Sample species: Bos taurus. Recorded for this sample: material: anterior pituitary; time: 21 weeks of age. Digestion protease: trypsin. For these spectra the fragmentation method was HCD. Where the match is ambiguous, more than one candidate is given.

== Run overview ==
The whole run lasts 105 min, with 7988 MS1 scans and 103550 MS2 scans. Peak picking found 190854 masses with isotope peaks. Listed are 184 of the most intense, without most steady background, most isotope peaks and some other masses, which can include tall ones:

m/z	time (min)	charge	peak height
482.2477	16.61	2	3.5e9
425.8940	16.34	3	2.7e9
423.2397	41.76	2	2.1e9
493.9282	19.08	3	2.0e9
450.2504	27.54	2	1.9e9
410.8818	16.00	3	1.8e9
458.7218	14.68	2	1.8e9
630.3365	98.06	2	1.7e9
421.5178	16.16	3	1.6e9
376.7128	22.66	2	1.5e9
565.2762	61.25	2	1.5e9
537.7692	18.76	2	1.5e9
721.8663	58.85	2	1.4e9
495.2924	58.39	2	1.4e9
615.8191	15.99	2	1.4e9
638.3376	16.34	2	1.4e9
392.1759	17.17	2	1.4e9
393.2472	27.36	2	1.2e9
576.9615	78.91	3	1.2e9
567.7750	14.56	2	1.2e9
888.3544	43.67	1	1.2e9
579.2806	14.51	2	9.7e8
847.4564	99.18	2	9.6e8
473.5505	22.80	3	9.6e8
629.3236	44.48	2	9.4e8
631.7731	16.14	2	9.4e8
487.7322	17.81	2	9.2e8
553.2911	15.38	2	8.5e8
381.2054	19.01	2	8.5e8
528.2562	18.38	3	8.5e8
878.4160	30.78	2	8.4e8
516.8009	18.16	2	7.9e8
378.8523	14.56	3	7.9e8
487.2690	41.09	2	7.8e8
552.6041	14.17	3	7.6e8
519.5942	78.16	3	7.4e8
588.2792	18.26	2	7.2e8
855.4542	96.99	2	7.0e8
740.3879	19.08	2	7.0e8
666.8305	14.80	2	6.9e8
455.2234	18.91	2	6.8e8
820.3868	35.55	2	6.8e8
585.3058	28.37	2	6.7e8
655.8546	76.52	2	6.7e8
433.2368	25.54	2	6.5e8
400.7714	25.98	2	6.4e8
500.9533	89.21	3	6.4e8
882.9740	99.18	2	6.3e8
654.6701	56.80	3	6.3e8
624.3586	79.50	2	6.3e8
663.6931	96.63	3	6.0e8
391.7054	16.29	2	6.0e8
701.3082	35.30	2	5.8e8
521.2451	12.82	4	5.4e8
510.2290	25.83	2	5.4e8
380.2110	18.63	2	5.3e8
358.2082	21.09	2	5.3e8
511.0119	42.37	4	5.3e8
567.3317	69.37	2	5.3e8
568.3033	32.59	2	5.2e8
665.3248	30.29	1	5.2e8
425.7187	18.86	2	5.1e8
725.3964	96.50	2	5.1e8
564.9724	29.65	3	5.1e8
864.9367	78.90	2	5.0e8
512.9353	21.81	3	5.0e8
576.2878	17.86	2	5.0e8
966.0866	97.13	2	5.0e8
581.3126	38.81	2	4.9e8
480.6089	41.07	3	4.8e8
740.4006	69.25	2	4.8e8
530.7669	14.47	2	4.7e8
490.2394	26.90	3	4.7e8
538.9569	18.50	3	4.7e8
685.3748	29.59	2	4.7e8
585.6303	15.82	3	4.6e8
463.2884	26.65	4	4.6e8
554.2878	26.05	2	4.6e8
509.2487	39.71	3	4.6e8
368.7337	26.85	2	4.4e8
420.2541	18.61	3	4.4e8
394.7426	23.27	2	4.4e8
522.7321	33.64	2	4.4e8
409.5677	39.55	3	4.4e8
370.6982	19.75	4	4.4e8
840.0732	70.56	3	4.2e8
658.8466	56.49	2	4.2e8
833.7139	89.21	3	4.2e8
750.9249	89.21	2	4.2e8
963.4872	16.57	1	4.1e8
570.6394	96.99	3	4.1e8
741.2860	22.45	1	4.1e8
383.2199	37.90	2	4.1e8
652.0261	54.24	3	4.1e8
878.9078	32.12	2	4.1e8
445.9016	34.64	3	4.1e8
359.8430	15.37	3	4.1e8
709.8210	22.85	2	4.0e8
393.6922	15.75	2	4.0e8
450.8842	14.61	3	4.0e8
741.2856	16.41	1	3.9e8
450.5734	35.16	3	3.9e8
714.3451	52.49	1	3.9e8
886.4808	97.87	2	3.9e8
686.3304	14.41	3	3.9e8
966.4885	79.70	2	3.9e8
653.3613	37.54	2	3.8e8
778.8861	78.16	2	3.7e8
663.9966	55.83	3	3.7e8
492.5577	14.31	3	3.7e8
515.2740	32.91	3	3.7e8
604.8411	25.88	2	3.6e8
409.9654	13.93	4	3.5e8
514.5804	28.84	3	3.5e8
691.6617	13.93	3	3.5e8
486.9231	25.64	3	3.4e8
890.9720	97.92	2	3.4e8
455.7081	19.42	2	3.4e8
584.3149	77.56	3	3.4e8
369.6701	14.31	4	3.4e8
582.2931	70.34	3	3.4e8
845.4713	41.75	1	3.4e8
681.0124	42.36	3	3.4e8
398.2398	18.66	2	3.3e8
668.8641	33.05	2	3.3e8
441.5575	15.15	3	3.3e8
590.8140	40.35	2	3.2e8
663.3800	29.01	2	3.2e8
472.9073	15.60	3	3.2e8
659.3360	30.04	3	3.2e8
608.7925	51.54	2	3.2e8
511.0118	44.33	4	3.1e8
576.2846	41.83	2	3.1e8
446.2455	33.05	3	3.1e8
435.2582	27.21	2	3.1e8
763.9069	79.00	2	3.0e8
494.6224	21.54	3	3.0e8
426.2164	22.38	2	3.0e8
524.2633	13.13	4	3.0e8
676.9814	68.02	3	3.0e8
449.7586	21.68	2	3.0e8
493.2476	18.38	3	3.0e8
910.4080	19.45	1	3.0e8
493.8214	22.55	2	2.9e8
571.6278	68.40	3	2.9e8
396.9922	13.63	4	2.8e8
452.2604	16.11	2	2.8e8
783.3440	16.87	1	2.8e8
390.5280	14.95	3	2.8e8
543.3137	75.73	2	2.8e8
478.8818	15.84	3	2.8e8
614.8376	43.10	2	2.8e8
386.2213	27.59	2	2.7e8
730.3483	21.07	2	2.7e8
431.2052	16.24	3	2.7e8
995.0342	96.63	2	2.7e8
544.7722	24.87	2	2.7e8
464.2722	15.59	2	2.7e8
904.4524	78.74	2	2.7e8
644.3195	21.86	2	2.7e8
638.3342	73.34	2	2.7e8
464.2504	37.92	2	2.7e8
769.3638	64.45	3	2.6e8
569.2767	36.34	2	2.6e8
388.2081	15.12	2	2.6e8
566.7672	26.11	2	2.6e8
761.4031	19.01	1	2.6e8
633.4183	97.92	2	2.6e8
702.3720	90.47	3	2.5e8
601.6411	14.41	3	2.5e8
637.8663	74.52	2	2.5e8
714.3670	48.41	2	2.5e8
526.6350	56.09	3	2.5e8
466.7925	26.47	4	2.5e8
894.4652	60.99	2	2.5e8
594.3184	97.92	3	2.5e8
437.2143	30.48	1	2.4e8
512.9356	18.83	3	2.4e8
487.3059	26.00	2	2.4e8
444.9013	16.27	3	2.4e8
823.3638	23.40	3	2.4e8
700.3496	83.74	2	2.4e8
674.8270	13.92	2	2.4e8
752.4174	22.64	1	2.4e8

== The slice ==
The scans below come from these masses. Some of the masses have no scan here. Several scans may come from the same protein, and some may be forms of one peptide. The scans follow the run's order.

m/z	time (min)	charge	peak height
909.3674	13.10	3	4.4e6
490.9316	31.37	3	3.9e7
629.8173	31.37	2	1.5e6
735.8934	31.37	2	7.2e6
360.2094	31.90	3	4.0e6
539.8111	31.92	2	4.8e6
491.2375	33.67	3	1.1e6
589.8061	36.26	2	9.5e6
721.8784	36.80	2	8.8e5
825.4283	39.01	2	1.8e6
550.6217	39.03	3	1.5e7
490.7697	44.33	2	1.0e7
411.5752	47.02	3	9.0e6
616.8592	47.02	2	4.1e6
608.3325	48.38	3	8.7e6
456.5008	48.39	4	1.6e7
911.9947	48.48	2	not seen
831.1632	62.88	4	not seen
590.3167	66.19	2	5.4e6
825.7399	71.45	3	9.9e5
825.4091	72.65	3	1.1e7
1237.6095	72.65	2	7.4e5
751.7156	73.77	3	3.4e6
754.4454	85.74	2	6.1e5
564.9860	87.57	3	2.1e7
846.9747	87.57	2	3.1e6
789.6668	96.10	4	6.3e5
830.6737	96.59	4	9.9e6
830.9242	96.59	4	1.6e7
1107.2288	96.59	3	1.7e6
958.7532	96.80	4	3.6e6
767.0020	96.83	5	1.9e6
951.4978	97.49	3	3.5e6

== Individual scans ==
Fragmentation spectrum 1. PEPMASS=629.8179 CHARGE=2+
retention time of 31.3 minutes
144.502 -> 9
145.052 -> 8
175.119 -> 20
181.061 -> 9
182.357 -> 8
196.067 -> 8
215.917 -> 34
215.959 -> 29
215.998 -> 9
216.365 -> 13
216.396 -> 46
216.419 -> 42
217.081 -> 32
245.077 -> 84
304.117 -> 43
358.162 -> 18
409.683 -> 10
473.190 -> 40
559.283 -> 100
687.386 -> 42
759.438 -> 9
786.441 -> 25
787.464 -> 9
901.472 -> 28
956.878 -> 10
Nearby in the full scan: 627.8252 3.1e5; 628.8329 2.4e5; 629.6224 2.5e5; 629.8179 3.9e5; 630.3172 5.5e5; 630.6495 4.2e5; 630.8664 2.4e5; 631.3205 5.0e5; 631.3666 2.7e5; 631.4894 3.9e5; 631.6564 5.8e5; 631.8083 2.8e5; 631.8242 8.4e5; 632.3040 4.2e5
Putative peptide: DELDVKPEGTR
Probability correct: 99%
Could also be: -
Fragment assignments: 175.119 y1 | 559.283 y5 | 687.386 y6 | 786.441 y7 | 901.472 y8 | 245.077 b2 | 358.162 b3 | 473.190 b4 | 217.081 a2

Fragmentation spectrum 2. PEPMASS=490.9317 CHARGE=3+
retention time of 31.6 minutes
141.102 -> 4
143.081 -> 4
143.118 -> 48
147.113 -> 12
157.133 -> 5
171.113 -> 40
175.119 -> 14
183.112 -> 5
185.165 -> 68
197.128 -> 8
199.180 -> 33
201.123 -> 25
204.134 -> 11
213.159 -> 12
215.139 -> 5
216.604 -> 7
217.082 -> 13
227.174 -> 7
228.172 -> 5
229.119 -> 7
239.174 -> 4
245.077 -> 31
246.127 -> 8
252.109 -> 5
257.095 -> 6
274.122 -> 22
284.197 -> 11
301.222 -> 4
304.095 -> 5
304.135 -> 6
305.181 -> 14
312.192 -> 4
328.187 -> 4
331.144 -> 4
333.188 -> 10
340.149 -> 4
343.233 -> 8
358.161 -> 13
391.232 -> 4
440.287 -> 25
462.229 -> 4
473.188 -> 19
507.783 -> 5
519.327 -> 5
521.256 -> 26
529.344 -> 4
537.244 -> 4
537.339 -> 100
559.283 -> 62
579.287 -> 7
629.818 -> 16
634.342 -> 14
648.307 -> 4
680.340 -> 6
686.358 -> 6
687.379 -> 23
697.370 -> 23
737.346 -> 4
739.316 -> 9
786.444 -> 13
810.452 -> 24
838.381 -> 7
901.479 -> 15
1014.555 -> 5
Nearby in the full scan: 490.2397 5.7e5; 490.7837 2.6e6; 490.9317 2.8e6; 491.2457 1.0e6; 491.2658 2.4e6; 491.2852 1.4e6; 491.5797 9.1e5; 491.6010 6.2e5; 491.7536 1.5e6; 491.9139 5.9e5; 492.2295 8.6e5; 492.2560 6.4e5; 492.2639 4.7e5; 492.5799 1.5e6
Against scan 1, the neutral mass is about 212.15 Da heavier. The two peak together, so the shorter may have broken off the longer in the ion source. Shared peaks include scan 1's y1, y5, y6, y7 and y8.
Putative peptide: VIDELDVKPEGTR
Probability correct: 99%
Could also be: -
Fragment assignments: 175.119 y1 | 333.188 y3 | 462.229 y4 | 559.283 y5 | 687.379 y6 | 786.444 y7 | 901.479 y8 | 1014.555 y9 | 507.783 y9^2+ | 629.818 y11^2+ | 686.358 y12^2+ | 213.159 b2 | 328.187 b3 | 185.165 a2 | 340.149 internal IDE-H2O | 358.161 internal IDE | 473.188 internal DELD
Probably mixed in: DLNHVC[Carbamidomethyl]VISETGK (3+), giving 147.113 y1 | 204.134 y2 | 229.119 b2 | 305.181 y3 | 521.256 y5 | 579.287 b5 | 634.342 y6 | 739.316 b6 | 838.381 b7

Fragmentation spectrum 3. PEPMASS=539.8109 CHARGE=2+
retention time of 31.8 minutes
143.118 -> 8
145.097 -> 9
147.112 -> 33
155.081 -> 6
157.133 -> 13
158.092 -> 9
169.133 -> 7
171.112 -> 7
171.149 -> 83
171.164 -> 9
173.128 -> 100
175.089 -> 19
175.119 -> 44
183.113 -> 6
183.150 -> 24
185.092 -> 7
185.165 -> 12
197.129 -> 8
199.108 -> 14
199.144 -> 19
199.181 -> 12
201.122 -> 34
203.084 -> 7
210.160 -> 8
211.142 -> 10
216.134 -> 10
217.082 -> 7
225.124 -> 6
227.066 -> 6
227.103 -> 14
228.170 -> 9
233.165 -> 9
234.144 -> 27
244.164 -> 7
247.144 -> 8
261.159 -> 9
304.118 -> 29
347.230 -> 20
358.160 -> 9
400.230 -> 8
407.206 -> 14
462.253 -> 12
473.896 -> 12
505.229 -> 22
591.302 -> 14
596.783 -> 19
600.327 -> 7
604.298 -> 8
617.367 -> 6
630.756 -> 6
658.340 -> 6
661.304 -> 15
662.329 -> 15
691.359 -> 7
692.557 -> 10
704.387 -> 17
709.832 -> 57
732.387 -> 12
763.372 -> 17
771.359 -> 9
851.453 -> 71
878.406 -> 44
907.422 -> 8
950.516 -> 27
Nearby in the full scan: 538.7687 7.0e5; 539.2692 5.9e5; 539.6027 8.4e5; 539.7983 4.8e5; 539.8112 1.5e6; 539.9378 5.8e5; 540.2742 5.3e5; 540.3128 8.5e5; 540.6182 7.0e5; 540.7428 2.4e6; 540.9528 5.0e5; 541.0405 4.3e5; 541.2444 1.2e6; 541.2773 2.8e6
Putative peptide: KVFIEDISK
Probability correct: 99%
Could also be: -
Fragment assignments: 147.112 y1 | 234.144 y2 | 347.230 y3 | 462.253 y4 | 591.302 y5 | 704.387 y6 | 851.453 y7 | 950.516 y8 | 228.170 b2 | 617.367 b5 | 732.387 b6 | 216.134 y2-H2O | 210.160 b2-H2O | 211.142 b2-NH3 | 358.160 internal IED | 505.229 internal FIED

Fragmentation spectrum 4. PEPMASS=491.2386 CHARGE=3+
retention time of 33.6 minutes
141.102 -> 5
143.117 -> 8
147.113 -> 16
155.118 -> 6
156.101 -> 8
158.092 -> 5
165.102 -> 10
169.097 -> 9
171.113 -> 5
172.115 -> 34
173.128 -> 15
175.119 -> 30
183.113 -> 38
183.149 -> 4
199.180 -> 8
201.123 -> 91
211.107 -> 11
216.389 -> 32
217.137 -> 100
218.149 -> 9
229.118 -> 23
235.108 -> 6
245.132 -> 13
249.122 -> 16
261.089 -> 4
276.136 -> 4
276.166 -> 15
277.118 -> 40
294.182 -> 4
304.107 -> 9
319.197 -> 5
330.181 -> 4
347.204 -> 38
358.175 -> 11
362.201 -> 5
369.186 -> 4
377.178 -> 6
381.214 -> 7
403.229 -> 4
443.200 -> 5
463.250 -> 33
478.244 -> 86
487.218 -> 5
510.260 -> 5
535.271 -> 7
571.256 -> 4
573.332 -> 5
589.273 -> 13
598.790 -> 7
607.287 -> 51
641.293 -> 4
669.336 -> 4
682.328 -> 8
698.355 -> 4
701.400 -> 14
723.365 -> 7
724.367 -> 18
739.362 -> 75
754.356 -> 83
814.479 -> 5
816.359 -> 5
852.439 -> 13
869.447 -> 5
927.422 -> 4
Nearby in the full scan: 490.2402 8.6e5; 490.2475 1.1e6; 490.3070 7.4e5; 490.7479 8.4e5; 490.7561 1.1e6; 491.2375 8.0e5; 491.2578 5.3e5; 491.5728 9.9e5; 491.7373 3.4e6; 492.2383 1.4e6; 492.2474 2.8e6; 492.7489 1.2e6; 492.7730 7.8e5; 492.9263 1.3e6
Putative peptide: FQGRNDLMEYAK
Probability correct: 90%
Could also be: -
Fragment assignments: 147.113 y1 | 218.149 y2 | 381.214 y3 | 510.260 y4 | 641.293 y5 | 598.790 y10^2+ | 276.136 b2 | 245.132 b4^2+ | 201.123 y2-NH3 | 369.186 y6-NH3^2+
Probably mixed in: EVFEMATR (2+), giving 175.119 y1 | 229.118 b2 | 276.166 y2 | 347.204 y3 | 478.244 y4 | 607.287 y5 | 754.356 y6

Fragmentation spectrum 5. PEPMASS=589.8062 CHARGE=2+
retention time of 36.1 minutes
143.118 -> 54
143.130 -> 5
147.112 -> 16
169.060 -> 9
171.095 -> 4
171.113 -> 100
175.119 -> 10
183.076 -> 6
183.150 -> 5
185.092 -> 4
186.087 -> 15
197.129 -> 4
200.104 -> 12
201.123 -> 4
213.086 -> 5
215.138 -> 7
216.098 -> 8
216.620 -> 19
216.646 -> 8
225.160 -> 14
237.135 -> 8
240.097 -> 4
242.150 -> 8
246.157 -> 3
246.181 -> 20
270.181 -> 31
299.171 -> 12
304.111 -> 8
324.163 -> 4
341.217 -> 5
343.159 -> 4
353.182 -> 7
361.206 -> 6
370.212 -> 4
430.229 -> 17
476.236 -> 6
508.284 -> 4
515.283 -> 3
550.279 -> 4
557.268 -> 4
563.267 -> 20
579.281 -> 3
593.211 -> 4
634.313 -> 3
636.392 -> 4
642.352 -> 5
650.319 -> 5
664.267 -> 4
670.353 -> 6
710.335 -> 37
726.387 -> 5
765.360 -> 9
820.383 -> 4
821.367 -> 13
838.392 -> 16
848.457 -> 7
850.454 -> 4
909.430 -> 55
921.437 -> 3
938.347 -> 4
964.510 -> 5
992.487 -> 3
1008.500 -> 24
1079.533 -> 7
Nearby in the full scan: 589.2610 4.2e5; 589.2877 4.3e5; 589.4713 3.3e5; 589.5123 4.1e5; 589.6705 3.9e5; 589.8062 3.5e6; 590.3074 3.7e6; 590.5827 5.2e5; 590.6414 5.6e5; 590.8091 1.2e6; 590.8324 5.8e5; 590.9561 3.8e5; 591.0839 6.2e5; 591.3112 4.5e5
Putative peptide: VAVAQFSDDVK
Probability correct: 99%
Could also be: -
Fragment assignments: 147.112 y1 | 246.181 y2 | 361.206 y3 | 476.236 y4 | 563.267 y5 | 710.335 y6 | 838.392 y7 | 909.430 y8 | 1008.500 y9 | 1079.533 y10 | 171.113 b2 | 270.181 b3 | 341.217 b4 | 820.383 y7-H2O | 821.367 y7-NH3 | 143.118 a2 | 200.104 internal AQ | 242.150 internal AVA | 299.171 internal VAQ

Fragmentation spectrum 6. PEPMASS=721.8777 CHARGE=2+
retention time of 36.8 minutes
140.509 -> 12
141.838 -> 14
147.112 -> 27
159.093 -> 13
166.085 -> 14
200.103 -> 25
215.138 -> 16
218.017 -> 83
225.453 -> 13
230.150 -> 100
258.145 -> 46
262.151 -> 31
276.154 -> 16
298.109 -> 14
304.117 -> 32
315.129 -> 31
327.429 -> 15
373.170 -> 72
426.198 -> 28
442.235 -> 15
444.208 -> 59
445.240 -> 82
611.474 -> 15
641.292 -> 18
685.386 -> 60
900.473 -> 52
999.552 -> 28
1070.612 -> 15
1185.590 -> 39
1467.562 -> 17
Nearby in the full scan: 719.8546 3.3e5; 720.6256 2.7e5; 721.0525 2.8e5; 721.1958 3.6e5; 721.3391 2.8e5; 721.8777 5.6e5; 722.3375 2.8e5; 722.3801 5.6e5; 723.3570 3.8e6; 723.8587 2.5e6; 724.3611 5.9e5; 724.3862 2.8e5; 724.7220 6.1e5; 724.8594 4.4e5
Putative peptide: [Carbamidomethyl]-SLDAVSQPAQELK
Probability correct: 45%
Could also be: -
Fragment assignments: 147.112 y1 | 685.386 y6 | 900.473 y8 | 999.552 y9 | 258.145 b2 | 373.170 b3 | 444.208 b4 | 442.235 y8-NH3^2+ | 426.198 b4-H2O | 230.150 a2 | 200.103 internal AQ

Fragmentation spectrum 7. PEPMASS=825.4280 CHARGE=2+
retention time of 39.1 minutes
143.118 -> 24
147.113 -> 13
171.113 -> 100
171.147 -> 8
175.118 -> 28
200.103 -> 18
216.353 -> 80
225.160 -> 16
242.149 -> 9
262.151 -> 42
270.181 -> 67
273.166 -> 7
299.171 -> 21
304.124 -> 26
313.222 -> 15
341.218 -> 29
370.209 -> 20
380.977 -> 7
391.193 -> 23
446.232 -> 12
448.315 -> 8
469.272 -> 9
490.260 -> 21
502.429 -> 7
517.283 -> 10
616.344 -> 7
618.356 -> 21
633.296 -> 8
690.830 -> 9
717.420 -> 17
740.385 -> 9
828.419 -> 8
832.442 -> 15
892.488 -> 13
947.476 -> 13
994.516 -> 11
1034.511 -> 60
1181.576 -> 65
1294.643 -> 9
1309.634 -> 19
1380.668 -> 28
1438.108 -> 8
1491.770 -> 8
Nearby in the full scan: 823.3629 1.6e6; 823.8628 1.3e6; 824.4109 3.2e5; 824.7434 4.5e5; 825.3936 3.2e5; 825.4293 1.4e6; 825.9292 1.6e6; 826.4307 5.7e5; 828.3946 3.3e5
Relative to scan 5, the neutral mass is about 471.24 Da heavier. Shared peaks include that scan's b2, b3 and b4. Shifted by that mass: scan 5's y1 to 618.356 (y5 here), y2 to 717.420 (y6 here), y3 to 832.442 (y7 here), y4 to 947.476 (y8 here), y5 to 1034.511 (y9 here).
Putative peptide: VAVAQFSDDVKVESR
Probability correct: 99%
Could also be: -
Fragment assignments: 175.118 y1 | 262.151 y2 | 391.193 y3 | 490.260 y4 | 618.356 y5 | 717.420 y6 | 832.442 y7 | 947.476 y8 | 1034.511 y9 | 1181.576 y10 | 1309.634 y11 | 1380.668 y12 | 171.113 b2 | 270.181 b3 | 341.218 b4 | 469.272 b5 | 616.344 b6 | 143.118 a2 | 313.222 a4 | 200.103 internal AQ | 242.149 internal AVA | 299.171 internal VAQ | 370.209 internal AVAQ

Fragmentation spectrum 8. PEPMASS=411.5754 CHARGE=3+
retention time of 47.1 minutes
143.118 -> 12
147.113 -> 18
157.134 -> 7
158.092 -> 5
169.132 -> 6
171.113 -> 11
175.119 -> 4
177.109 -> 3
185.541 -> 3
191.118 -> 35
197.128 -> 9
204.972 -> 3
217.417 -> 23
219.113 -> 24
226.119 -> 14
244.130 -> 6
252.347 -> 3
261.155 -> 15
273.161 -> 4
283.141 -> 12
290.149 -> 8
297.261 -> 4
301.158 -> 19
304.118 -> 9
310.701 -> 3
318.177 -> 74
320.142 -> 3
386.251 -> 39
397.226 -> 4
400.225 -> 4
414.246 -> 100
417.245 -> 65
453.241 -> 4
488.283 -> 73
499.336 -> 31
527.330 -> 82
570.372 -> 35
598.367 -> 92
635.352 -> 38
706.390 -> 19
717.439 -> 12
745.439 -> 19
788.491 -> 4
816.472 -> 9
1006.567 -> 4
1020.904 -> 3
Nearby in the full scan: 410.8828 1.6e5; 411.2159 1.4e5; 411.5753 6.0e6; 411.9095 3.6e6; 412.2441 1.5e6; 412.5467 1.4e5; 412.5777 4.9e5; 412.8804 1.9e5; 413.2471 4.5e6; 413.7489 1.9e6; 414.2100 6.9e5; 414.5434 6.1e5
Putative peptide: RSGILAFAVGNK
Probability correct: 99%
Could also be: -
Fragment assignments: 147.113 y1 | 261.155 y2 | 318.177 y3 | 417.245 y4 | 488.283 y5 | 635.352 y6 | 706.390 y7 | 301.158 b3 | 414.246 b4 | 527.330 b5 | 598.367 b6 | 745.439 b7 | 816.472 b8 | 244.130 y2-NH3 | 386.251 a4 | 499.336 a5 | 570.372 a6 | 717.439 a7 | 143.118 internal GI-CO | 171.113 internal GI | 191.118 internal AF-CO | 219.113 internal AF | 290.149 internal AFA

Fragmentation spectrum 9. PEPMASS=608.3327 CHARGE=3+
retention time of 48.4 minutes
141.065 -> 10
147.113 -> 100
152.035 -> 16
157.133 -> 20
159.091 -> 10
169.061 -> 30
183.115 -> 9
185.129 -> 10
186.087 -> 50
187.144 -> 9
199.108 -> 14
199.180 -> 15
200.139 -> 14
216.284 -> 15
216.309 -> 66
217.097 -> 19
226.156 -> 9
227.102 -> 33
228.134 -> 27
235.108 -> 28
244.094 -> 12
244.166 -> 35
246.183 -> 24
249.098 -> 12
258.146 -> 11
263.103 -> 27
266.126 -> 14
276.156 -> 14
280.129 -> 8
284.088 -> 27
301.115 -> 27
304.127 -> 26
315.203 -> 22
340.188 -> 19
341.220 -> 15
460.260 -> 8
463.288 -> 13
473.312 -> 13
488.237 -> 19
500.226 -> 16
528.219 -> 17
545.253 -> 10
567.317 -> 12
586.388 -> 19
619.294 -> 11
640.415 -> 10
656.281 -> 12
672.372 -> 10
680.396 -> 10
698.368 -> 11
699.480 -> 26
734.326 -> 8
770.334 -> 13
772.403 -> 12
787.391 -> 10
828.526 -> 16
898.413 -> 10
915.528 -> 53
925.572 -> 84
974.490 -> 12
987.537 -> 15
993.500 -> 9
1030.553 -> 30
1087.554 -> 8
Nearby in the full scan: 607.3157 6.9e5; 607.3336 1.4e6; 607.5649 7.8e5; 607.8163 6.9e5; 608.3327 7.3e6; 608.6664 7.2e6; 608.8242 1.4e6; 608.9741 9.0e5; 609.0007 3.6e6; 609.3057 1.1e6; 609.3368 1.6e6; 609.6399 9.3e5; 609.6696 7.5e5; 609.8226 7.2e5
Putative peptide: FDQHQNKPEILNLVK
Probability correct: 99%
Could also be: -
Fragment assignments: 147.113 y1 | 246.183 y2 | 473.312 y4 | 586.388 y5 | 699.480 y6 | 828.526 y7 | 925.572 y8 | 463.288 y8^2+ | 263.103 b2 | 528.219 b4 | 656.281 b5 | 770.334 b6 | 898.413 b7 | 619.294 b10^2+ | 235.108 a2 | 500.226 a4 | 340.188 internal PEI | 341.220 internal ILN | 567.317 internal PEILN | 680.396 internal PEILNL

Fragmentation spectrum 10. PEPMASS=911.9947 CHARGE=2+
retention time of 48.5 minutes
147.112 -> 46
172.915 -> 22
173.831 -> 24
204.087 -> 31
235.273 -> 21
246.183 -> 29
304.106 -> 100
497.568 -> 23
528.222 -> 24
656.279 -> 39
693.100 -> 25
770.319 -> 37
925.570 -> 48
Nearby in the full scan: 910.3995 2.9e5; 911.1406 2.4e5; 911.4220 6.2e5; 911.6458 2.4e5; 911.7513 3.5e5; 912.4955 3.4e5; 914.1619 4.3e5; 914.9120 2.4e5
Same neutral mass as scan 9, in a different charge state and at about the same time. Shared peaks include that scan's b4, b5, b6, y1, y2 and y8.
Putative peptide: FDQHQNKPEILNLVK
Probability correct: 90%
Could also be: -
Fragment assignments: 147.112 y1 | 246.183 y2 | 925.570 y8 | 528.222 b4 | 656.279 b5 | 770.319 b6

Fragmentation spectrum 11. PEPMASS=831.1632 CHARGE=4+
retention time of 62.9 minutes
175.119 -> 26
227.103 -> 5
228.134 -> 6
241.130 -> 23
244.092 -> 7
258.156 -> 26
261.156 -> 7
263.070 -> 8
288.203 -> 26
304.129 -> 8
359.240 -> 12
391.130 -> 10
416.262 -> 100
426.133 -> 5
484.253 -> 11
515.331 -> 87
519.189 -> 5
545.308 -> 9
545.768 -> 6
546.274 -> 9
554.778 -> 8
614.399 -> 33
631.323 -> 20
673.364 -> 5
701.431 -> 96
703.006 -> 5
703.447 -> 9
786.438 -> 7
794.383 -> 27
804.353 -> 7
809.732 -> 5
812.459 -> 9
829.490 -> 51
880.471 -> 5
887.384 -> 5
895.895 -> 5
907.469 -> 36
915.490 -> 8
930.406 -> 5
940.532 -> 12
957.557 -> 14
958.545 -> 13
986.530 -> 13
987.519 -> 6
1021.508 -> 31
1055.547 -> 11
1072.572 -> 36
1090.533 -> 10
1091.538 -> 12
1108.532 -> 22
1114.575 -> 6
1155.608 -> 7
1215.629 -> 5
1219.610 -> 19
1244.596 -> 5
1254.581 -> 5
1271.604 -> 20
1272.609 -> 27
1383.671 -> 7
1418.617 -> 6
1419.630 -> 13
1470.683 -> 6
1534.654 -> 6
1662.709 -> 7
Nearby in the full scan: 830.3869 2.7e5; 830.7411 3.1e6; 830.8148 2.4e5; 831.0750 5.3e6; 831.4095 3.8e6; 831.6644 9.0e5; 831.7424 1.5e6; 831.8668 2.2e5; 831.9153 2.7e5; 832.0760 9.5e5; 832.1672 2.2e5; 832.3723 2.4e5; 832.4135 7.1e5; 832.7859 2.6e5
Putative peptide: VVQYSDRTRPEFYLNSYMDQQSVVGAIR
Probability correct: 90%
Could also be: -
Fragment assignments: 175.119 y1 | 288.203 y2 | 359.240 y3 | 416.262 y4 | 515.331 y5 | 614.399 y6 | 701.431 y7 | 829.490 y8 | 957.557 y9 | 1072.572 y10 | 812.459 y8-NH3 | 1055.547 y10-NH3 | 227.103 internal PE | 228.134 internal VQ | 244.092 internal DQ | 258.156 internal RT | 484.253 internal TRPE

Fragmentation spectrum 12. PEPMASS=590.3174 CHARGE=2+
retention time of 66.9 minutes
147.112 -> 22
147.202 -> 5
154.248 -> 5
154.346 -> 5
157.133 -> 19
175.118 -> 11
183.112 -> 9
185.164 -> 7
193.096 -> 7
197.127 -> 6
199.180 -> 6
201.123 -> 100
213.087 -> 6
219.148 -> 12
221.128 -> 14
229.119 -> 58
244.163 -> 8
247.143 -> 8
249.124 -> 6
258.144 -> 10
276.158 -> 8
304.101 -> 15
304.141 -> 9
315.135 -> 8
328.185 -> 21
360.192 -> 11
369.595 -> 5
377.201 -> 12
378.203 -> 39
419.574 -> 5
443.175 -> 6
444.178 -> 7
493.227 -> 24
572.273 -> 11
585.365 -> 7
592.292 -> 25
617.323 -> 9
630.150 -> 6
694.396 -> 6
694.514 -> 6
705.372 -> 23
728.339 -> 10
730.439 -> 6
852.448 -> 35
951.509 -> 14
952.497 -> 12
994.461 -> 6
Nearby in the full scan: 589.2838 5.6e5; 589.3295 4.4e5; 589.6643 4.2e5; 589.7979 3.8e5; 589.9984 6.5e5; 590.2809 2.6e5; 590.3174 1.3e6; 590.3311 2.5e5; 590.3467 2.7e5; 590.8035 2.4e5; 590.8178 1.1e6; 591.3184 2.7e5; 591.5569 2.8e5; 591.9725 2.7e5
Putative peptide: DIVFLVDGSSK
Probability correct: 99%
Could also be: -
Fragment assignments: 147.112 y1 | 378.203 y4 | 493.227 y5 | 592.292 y6 | 705.372 y7 | 852.448 y8 | 951.509 y9 | 229.119 b2 | 328.185 b3 | 360.192 y4-H2O | 201.123 a2 | 219.148 internal VF-CO | 247.143 internal VF

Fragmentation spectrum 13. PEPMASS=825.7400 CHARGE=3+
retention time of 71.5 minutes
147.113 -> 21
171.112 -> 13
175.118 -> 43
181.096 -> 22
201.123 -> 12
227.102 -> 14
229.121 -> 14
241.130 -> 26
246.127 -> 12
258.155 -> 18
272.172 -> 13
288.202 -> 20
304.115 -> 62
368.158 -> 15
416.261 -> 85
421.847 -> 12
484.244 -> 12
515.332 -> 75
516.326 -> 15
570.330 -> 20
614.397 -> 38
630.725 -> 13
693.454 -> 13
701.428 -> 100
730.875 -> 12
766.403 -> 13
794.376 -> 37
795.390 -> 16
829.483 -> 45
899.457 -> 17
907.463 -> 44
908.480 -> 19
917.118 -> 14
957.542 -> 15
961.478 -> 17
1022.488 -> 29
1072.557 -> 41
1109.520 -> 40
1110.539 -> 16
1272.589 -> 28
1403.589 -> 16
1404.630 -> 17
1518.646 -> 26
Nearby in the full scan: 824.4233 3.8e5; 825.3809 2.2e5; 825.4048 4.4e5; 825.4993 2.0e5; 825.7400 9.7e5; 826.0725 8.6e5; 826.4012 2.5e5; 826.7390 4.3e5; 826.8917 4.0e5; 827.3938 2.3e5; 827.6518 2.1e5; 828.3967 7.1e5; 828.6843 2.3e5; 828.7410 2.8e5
Against scan 11, this peptide measures about 846.43 Da lighter. The peaks in common include that scan's y2, y4, y5, y6, y7, y8, y9 and y10.
Putative peptide: TRPEFYLN[Deamidated]SYMDQQSVVGAIR
Probability correct: 99%
Could also be: -
Fragment assignments: 175.118 y1 | 288.202 y2 | 416.261 y4 | 515.332 y5 | 614.397 y6 | 701.428 y7 | 829.483 y8 | 957.542 y9 | 1072.557 y10 | 258.155 b2 | 484.244 b4 | 794.376 b6 | 907.463 b7 | 1022.488 b8 | 1109.520 b9 | 1272.589 b10 | 1518.646 b12 | 241.130 b2-NH3 | 227.102 internal PE

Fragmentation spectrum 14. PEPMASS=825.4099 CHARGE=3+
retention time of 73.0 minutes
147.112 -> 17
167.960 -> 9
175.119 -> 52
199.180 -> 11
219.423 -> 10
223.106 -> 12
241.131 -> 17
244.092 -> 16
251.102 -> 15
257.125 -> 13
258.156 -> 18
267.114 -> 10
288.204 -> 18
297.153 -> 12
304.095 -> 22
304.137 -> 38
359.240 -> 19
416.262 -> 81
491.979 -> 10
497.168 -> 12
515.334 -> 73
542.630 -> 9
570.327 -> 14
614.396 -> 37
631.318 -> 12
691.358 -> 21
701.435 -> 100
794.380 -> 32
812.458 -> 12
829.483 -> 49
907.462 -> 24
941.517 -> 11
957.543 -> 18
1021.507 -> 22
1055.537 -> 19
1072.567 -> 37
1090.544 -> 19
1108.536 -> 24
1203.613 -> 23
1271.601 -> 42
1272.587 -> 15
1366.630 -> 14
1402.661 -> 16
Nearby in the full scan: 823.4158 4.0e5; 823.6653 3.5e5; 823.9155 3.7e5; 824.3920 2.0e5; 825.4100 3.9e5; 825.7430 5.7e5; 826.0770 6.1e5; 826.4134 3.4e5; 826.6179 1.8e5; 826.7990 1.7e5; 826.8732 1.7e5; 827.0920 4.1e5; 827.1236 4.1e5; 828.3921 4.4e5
Relative to scan 13, this peptide measures about 0.99 Da lighter. Recurring here: that scan's y2, y4, y5, y6, y7, y8, y9 and y10. Moved by the same mass: scan 13's b8 to 1021.507, b9 to 1108.536, b10 to 1271.601.
Putative peptide: TRPEFYLNSYMDQQSVVGAIR
Probability correct: 99%
Could also be: -
Fragment assignments: 175.119 y1 | 288.204 y2 | 359.240 y3 | 416.262 y4 | 515.334 y5 | 614.396 y6 | 701.435 y7 | 829.483 y8 | 957.543 y9 | 1072.567 y10 | 1203.613 y11 | 258.156 b2 | 631.318 b5 | 794.380 b6 | 907.462 b7 | 1021.507 b8 | 1108.536 b9 | 1271.601 b10 | 1402.661 b11 | 812.458 y8-NH3 | 1055.537 y10-NH3 | 241.131 b2-NH3 | 1090.544 b9-H2O | 223.106 internal SY-CO | 244.092 internal DQ | 251.102 internal SY | 257.125 internal QQ | 497.168 internal SYMD

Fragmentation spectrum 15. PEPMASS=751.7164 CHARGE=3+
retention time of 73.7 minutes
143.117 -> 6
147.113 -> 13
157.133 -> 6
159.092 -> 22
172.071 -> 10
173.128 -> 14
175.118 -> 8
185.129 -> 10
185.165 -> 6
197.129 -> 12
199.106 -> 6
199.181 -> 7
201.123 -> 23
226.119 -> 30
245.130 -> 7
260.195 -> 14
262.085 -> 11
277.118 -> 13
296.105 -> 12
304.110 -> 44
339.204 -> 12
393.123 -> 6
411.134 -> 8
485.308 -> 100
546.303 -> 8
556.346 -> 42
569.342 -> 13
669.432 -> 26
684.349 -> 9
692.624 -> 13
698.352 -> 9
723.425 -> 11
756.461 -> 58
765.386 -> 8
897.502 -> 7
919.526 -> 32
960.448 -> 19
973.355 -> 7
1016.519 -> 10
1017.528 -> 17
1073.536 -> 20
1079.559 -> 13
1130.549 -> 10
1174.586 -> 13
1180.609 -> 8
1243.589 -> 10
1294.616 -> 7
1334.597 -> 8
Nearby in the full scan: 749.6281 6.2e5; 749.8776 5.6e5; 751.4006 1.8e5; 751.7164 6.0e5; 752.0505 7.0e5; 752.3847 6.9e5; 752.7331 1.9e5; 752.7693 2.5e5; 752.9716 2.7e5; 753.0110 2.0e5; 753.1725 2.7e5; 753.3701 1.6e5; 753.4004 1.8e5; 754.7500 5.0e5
Putative peptide: GNDQIRFELTC[Carbamidomethyl]YSLAPQIK
Probability correct: 99%
Could also be: -
Fragment assignments: 147.113 y1 | 260.195 y2 | 485.308 y4 | 556.346 y5 | 669.432 y6 | 756.461 y7 | 919.526 y8 | 1079.559 y9 | 1180.609 y10 | 172.071 b2 | 684.349 b6 | 960.448 b8 | 1073.536 b9 | 1174.586 b10 | 1334.597 b11 | 157.133 internal LA-CO | 173.128 internal SL-CO | 185.129 internal LA | 201.123 internal SL | 226.119 internal PQ | 262.085 internal TC[Carbamidomethyl] | 277.118 internal FE | 339.204 internal PQI | 393.123 internal C[Carbamidomethyl]YS-H2O | 411.134 internal C[Carbamidomethyl]YS | 546.303 internal IRFE

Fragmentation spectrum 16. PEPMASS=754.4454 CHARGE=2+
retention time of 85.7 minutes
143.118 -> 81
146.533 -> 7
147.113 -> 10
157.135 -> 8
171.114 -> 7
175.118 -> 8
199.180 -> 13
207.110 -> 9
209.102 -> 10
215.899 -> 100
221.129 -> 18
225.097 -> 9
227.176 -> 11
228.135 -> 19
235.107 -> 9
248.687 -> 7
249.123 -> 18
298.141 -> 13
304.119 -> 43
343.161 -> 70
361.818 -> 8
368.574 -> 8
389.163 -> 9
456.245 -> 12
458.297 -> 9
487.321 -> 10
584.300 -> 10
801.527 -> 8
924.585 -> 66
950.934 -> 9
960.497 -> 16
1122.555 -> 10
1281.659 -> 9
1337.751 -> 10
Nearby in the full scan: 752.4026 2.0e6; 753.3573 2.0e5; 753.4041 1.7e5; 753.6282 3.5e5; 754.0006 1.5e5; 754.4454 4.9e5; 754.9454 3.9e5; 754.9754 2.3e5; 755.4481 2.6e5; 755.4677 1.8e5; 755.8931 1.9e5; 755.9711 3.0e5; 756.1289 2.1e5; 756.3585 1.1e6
Putative peptide: [Carbamidomethyl]-IGDLQPQIVNLLK
Probability correct: 85%
Could also be: -
Fragment assignments: 147.113 y1 | 487.321 y4 | 924.585 y8 | 171.114 b1 | 228.135 b2 | 343.161 b3 | 456.245 b4 | 584.300 b5 | 143.118 a1 | 199.180 internal LL-CO | 227.176 internal LL

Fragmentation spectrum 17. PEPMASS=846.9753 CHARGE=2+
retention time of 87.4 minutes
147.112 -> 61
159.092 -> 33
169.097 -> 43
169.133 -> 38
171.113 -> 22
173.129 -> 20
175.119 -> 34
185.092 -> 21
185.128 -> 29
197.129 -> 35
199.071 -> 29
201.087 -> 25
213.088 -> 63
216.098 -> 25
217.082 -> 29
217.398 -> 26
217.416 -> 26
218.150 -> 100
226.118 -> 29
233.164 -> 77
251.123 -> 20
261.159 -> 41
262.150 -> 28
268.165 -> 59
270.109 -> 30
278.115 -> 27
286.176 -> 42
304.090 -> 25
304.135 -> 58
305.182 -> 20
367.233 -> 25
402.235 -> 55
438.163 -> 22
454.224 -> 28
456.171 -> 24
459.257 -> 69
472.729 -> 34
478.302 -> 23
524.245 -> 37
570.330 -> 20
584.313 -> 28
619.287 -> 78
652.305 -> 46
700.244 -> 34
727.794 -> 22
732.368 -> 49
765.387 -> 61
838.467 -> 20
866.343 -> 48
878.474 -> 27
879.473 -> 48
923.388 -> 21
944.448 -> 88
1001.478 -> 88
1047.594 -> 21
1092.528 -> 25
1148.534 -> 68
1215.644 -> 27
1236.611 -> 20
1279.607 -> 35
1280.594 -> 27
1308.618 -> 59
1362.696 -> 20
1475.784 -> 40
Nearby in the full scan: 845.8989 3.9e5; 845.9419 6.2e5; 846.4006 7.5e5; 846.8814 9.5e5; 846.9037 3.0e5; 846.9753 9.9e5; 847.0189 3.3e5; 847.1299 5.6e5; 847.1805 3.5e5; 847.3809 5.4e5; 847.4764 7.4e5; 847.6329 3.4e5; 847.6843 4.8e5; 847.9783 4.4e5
Putative peptide: LGLTNFNAIRDFIAK
Probability correct: 90%
Could also be: -
Fragment assignments: 147.112 y1 | 218.150 y2 | 478.302 y4 | 1047.594 y9 | 171.113 b2 | 1215.644 b11 | 1362.696 b12 | 1475.784 b13 | 367.233 b4-H2O | 838.467 precursor-NH3^2+
Probably mixed in: LFPAGLDQTDMHGDSEYNIMFGPDIC[Carbamidomethyl]GPGTK (4+), giving 261.159 b2 | 305.182 y3 | 402.235 y4 | 459.257 y5 | 619.287 y6 | 732.368 y7 | 944.448 y9 | 1148.534 y11

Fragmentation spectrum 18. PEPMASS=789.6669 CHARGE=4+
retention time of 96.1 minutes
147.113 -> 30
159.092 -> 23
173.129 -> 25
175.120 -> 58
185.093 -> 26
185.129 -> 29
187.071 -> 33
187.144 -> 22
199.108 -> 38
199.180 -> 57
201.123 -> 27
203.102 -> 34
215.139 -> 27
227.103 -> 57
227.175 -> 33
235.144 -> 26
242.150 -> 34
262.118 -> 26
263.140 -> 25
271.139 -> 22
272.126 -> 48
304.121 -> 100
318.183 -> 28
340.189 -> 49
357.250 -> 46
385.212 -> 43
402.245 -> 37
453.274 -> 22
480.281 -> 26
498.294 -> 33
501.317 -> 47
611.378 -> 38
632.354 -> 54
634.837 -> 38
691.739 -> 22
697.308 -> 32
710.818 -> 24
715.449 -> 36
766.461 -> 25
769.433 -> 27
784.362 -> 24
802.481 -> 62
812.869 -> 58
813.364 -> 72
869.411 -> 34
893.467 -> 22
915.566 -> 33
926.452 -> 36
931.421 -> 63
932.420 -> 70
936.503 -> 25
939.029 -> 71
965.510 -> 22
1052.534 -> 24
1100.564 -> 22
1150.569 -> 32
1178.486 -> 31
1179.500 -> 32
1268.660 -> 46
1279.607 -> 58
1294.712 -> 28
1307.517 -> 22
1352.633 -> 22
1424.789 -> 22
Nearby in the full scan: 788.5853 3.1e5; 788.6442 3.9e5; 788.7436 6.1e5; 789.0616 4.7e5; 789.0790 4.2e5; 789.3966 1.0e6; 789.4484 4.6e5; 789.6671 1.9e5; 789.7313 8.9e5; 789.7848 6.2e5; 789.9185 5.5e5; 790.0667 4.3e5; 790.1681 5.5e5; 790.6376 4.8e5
Putative peptide: FRTLNFNAEGEPELLMLANWRPAQPLK
Probability correct: 90%
Could also be: -
Fragment assignments: 147.113 y1 | 357.250 y3 | 498.294 y8^2+ | 1424.789 y12 | 769.433 y13^2+ | 939.029 y16^2+ | 632.354 b5 | 893.467 b7 | 1150.569 b10 | 1279.607 b11 | 159.092 imm. W
Probably mixed in: KPLVIIAEDVDGEALSTLVLNR (3+), giving 175.120 y1 | 402.245 y3 | 501.317 y4 | 715.449 y6 | 802.481 y7 | 915.566 y8

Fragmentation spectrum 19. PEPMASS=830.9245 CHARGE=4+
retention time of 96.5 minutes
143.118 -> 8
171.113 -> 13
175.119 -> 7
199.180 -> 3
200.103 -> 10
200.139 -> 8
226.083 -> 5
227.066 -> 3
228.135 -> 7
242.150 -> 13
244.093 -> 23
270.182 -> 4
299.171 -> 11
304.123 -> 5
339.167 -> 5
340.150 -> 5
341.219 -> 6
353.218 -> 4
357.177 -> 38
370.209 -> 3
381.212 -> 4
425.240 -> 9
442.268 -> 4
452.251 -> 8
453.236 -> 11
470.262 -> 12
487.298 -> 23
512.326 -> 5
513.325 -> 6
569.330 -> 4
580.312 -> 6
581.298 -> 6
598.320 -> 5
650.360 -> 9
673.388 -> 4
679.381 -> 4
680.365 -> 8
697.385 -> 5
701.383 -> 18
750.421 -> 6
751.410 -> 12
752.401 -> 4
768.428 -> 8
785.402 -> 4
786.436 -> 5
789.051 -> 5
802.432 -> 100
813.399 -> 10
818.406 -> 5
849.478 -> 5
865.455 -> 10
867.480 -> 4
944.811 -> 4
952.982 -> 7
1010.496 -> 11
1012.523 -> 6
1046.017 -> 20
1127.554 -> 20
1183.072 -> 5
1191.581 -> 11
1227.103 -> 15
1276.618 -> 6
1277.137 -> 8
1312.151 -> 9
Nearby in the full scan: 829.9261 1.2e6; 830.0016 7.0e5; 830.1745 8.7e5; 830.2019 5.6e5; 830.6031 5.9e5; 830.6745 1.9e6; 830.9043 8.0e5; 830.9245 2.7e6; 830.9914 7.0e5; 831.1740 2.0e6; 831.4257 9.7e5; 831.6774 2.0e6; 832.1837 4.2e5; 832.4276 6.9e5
Putative peptide: QDLIQVAVAQYADTVRPEFYFNTYPSKR picked at isotope +1
Probability correct: 99%
Could also be: -
Fragment assignments: 175.119 y1 | 487.298 y4 | 650.360 y5 | 751.410 y6 | 865.455 y7 | 1012.523 y8 | 952.982 y15^2+ | 1010.496 y16^2+ | 1046.017 y17^2+ | 1127.554 y18^2+ | 1191.581 y19^2+ | 1227.103 y20^2+ | 818.406 y20^3+ | 1276.618 y21^2+ | 1312.151 y22^2+ | 244.093 b2 | 357.177 b3 | 470.262 b4 | 598.320 b5 | 697.385 b6 | 768.428 b7 | 867.480 b8 | 1183.072 y19-NH3^2+ | 226.083 b2-H2O | 227.066 b2-NH3 | 339.167 b3-H2O | 340.150 b3-NH3 | 452.251 b4-H2O | 453.236 b4-NH3 | 580.312 b5-H2O | 581.298 b5-NH3 | 679.381 b6-H2O | 680.365 b6-NH3 | 750.421 b7-H2O | 849.478 b8-H2O | 442.268 a4 | 143.118 internal VA-CO | 171.113 internal VA | 200.103 internal AQ | 200.139 internal QV-CO | 228.135 internal QV | 242.150 internal IQ | 270.182 internal VAV | 299.171 internal QVA | 341.219 internal IQV | 370.209 internal AVAQ

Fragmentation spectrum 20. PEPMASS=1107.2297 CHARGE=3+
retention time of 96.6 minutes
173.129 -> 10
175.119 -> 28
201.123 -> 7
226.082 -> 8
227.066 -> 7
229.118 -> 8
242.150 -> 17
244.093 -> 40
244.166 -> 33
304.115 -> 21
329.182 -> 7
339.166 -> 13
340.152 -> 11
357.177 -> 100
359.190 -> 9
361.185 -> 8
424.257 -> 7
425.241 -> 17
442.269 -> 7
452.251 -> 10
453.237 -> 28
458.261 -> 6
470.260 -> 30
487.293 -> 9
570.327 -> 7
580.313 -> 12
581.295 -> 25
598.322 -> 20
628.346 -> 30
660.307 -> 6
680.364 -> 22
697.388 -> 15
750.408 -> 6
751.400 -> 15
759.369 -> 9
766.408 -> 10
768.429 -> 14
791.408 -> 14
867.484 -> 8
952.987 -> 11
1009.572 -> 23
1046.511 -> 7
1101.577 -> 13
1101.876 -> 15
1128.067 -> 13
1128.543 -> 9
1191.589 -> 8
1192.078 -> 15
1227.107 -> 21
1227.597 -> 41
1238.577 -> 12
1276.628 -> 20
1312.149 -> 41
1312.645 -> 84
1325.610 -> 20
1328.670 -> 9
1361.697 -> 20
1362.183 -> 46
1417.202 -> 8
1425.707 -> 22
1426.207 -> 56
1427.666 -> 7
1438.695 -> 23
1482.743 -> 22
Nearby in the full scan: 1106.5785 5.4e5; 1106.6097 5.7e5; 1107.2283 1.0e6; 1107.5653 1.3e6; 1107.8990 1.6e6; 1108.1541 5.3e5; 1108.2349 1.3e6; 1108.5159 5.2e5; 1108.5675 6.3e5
Putative peptide: QDLIQVAVAQYADTVRPEFYFNTYPSKR
Probability correct: 90%
Could also be: -
Fragment assignments: 175.119 y1 | 487.293 y4 | 751.400 y6 | 952.987 y15^2+ | 1191.589 y19^2+ | 1227.107 y20^2+ | 1276.628 y21^2+ | 1312.149 y22^2+ | 1361.697 y23^2+ | 1425.707 y24^2+ | 244.093 b2 | 357.177 b3 | 470.260 b4 | 598.322 b5 | 697.388 b6 | 768.429 b7 | 867.484 b8 | 1417.202 b24^2+ | 226.082 b2-H2O | 227.066 b2-NH3 | 339.166 b3-H2O | 340.152 b3-NH3 | 452.251 b4-H2O | 453.237 b4-NH3 | 580.313 b5-H2O | 581.295 b5-NH3 | 680.364 b6-NH3 | 750.408 b7-H2O | 329.182 a3 | 442.269 a4 | 570.327 a5 | 173.129 internal TV-CO | 201.123 internal TV | 229.118 internal DL | 242.150 internal IQ | 1312.645 y22^2+ 13C | 1426.207 y24^2+ 13C

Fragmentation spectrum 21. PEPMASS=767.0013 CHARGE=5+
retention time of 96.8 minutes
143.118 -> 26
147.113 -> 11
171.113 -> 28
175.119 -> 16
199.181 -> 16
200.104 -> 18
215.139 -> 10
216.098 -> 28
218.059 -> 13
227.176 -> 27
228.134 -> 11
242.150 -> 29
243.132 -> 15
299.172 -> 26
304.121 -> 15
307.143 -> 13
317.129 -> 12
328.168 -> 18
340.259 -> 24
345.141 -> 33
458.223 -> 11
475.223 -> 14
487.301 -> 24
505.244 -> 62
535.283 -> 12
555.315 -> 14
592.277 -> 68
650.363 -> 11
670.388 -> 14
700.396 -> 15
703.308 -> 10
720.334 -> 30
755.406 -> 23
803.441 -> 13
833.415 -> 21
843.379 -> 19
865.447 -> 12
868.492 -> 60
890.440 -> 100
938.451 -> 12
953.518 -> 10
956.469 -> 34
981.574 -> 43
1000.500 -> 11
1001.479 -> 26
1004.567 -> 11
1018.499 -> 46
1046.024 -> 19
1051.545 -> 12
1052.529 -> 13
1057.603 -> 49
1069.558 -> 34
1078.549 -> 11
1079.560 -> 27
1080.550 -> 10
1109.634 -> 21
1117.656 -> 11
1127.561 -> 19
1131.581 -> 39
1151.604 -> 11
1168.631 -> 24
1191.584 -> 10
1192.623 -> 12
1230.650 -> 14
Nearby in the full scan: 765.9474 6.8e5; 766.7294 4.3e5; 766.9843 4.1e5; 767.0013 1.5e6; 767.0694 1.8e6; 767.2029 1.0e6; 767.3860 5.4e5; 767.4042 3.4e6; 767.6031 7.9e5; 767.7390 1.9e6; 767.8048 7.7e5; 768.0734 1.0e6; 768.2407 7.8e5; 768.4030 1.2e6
Relative to scan 20, the neutral mass is about 511.30 Da heavier. Recurring here: that scan's y1, y4 and y19^2+. Moved by the same mass: that scan's b2 to 755.406 (b6 here), b3 to 868.492 (b7 here), b4 to 981.574 (b8 here), b5 to 1109.634 (b9 here).
Putative peptide: LEIRQDLIQVAVAQYADTVRPEFYFNTYPSKR
Probability correct: 90%
Could also be: -
Fragment assignments: 175.119 y1 | 487.301 y4 | 650.363 y5 | 865.447 y7 | 1046.024 y17^2+ | 1127.561 y18^2+ | 1191.584 y19^2+ | 243.132 b2 | 755.406 b6 | 868.492 b7 | 981.574 b8 | 1109.634 b9 | 555.315 b9^2+ | 215.139 a2 | 242.150 internal AVA | 299.172 internal QVA

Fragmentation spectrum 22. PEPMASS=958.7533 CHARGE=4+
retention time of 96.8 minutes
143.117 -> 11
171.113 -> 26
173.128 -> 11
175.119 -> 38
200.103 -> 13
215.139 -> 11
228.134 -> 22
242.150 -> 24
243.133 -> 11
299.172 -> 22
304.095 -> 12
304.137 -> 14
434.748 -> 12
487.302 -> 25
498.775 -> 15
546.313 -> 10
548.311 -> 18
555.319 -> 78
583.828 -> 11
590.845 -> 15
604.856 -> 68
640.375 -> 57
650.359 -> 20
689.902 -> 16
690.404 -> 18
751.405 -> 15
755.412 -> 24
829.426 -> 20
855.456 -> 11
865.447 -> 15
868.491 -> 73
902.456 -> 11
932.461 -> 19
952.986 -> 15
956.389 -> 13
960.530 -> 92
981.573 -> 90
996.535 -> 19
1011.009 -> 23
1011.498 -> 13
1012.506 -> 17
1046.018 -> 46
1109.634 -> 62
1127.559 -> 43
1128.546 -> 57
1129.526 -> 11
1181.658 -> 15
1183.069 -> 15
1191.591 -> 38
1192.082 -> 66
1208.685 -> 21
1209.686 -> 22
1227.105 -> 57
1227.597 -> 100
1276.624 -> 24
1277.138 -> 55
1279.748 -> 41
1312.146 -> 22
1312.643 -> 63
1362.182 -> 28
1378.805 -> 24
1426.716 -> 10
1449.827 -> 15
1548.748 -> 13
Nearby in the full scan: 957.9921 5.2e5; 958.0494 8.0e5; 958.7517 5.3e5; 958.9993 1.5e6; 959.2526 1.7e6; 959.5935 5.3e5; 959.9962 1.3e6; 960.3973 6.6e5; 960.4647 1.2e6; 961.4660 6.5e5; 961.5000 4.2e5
Putative peptide: LEIRQDLIQVAVAQYADTVRPEFYFNTYPSKR picked at isotope +1
Probability correct: 98%
Could also be: -
Fragment assignments: 175.119 y1 | 487.302 y4 | 650.359 y5 | 751.405 y6 | 865.447 y7 | 1012.506 y8 | 1548.748 y12 | 902.456 y14^2+ | 952.986 y15^2+ | 1046.018 y17^2+ | 1127.559 y18^2+ | 1191.591 y19^2+ | 1227.105 y20^2+ | 1276.624 y21^2+ | 1312.146 y22^2+ | 243.133 b2 | 640.375 b5 | 755.412 b6 | 868.491 b7 | 434.748 b7^2+ | 981.573 b8 | 1109.634 b9 | 555.319 b9^2+ | 1208.685 b10 | 604.856 b10^2+ | 1279.748 b11 | 1378.805 b12 | 689.902 b12^2+ | 1449.827 b13 | 1183.069 y19-NH3^2+ | 546.313 b9-H2O^2+ | 1181.658 b21-H2O^2+ | 215.139 a2 | 143.117 internal VA-CO | 171.113 internal VA | 200.103 internal AQ | 228.134 internal QV | 242.150 internal IQ | 299.172 internal QVA | 690.404 b12^2+ 13C | 1192.082 y19^2+ 13C | 1209.686 b10 13C | 1227.597 y20^2+ 13C | 1312.643 y22^2+ 13C

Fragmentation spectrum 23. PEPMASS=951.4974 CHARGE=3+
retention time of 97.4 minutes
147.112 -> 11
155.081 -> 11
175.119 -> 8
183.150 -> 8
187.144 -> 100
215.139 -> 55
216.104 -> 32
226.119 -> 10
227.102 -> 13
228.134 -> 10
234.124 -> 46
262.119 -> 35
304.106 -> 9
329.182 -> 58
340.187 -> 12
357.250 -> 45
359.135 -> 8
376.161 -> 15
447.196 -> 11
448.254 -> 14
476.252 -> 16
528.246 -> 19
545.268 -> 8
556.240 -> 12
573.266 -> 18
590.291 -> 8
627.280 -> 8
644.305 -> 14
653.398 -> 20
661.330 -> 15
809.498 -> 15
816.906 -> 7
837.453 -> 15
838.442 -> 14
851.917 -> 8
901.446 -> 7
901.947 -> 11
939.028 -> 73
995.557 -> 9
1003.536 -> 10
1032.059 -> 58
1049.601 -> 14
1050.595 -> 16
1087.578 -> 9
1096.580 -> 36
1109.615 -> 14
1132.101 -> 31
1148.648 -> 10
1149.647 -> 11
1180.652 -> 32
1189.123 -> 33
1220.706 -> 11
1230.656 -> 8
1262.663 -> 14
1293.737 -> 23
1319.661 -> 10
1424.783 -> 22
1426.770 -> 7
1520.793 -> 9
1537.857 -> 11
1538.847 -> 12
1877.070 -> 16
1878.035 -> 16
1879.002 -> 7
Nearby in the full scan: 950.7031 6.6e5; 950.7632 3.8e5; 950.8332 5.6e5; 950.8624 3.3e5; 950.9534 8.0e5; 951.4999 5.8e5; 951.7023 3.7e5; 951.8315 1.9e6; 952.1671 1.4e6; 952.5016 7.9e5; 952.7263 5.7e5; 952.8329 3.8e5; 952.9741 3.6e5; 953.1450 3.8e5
Compared with scan 18, this peptide measures about 303.17 Da lighter. Recurring here: that scan's y1, y3, y12 and y16^2+. Shifted by that mass: scan 18's b5 to 329.182 (b3 here), b7 to 590.291 (b5 here).
Putative peptide: TLNFNAEGEPELLMLANWRPAQPLK
Probability correct: 99%
Could also be: -
Fragment assignments: 147.112 y1 | 357.250 y3 | 653.398 y6 | 809.498 y7 | 1109.615 y9 | 1180.652 y10 | 1293.737 y11 | 1424.783 y12 | 1537.857 y13 | 1877.070 y16 | 939.028 y16^2+ | 1003.536 y17^2+ | 1032.059 y18^2+ | 1096.580 y19^2+ | 1132.101 y20^2+ | 1189.123 y21^2+ | 1262.663 y22^2+ | 1319.661 y23^2+ | 215.139 b2 | 329.182 b3 | 476.252 b4 | 590.291 b5 | 661.330 b6 | 1087.578 y19-H2O^2+ | 573.266 b5-NH3 | 644.305 b6-NH3 | 187.144 a2 | 448.254 a4 | 226.119 internal QP | 227.102 internal EP | 228.134 internal LN | 234.124 internal NF-CO | 262.119 internal NF | 340.187 internal PEL | 376.161 internal NFN | 447.196 internal NFNA | 1538.847 y13 13C

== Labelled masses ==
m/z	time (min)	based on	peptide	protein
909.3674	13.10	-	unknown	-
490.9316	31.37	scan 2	VIDELDVKPEGTR	COL6A3
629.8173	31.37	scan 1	DELDVKPEGTR	COL6A3
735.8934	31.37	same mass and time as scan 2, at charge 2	VIDELDVKPEGTR	COL6A3
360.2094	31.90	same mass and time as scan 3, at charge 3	KVFIEDISK	ASS1
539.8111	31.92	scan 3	KVFIEDISK	ASS1
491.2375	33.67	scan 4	FQGRNDLMEYAK	ASS1
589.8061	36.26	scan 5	VAVAQFSDDVK	COL6A3
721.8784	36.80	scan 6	[Carbamidomethyl]-SLDAVSQPAQELK (only a guess)	COL6A3, if the peptide is right
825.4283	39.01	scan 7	VAVAQFSDDVKVESR	COL6A3
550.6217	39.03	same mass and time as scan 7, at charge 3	VAVAQFSDDVKVESR	COL6A3
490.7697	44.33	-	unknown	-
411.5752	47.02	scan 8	RSGILAFAVGNK	COL6A3
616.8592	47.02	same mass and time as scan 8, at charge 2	RSGILAFAVGNK	COL6A3
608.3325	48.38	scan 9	FDQHQNKPEILNLVK	COL6A3
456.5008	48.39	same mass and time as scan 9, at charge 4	FDQHQNKPEILNLVK	COL6A3
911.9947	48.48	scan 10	FDQHQNKPEILNLVK	COL6A3
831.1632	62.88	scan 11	VVQYSDRTRPEFYLNSYMDQQSVVGAIR	COL6A3
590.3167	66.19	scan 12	DIVFLVDGSSK	COL6A3
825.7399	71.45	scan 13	TRPEFYLN[Deamidated]SYMDQQSVVGAIR	COL6A3
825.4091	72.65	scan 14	TRPEFYLNSYMDQQSVVGAIR	COL6A3
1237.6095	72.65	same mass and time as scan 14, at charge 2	TRPEFYLNSYMDQQSVVGAIR	COL6A3
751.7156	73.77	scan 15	GNDQIRFELTC[Carbamidomethyl]YSLAPQIK	ASS1
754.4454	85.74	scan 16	[Carbamidomethyl]-IGDLQPQIVNLLK	COL6A3
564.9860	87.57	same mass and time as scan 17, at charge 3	LGLTNFNAIRDFIAK	COL6A3
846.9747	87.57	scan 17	LGLTNFNAIRDFIAK	COL6A3
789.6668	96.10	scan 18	FRTLNFNAEGEPELLMLANWRPAQPLK	CA2
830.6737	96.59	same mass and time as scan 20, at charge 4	QDLIQVAVAQYADTVRPEFYFNTYPSKR	COL6A3
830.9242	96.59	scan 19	QDLIQVAVAQYADTVRPEFYFNTYPSKR picked at isotope +1	COL6A3
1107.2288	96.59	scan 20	QDLIQVAVAQYADTVRPEFYFNTYPSKR	COL6A3
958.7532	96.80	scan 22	LEIRQDLIQVAVAQYADTVRPEFYFNTYPSKR picked at isotope +1	COL6A3
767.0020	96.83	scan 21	LEIRQDLIQVAVAQYADTVRPEFYFNTYPSKR	COL6A3
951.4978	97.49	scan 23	TLNFNAEGEPELLMLANWRPAQPLK	CA2

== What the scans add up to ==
- Scans 1, 2, 5, 7, 8, 9, 10, 11, 12, 13, 14, 16, 17, 19, 20, 21 and 22: 13 peptides of Collagen type VI alpha 3 chain (COL6A3, A0AAA9TAB4). These scans cover residues 274-299, 304-335, 403-414, 691-733, 831-843 and 898-925 of its 3061 residues. Scan 6 may belong here too.
- Scans 3, 4 and 15: 3 peptides of Argininosuccinate synthase (ASS1, P14568). These scans cover residues 58-66, 122-140 and 154-165 of its 412 residues.
- Scans 18 and 23: 2 peptides of Carbonic anhydrase 2 (CA2, P00921). These scans cover residues 225-251 of its 260 residues.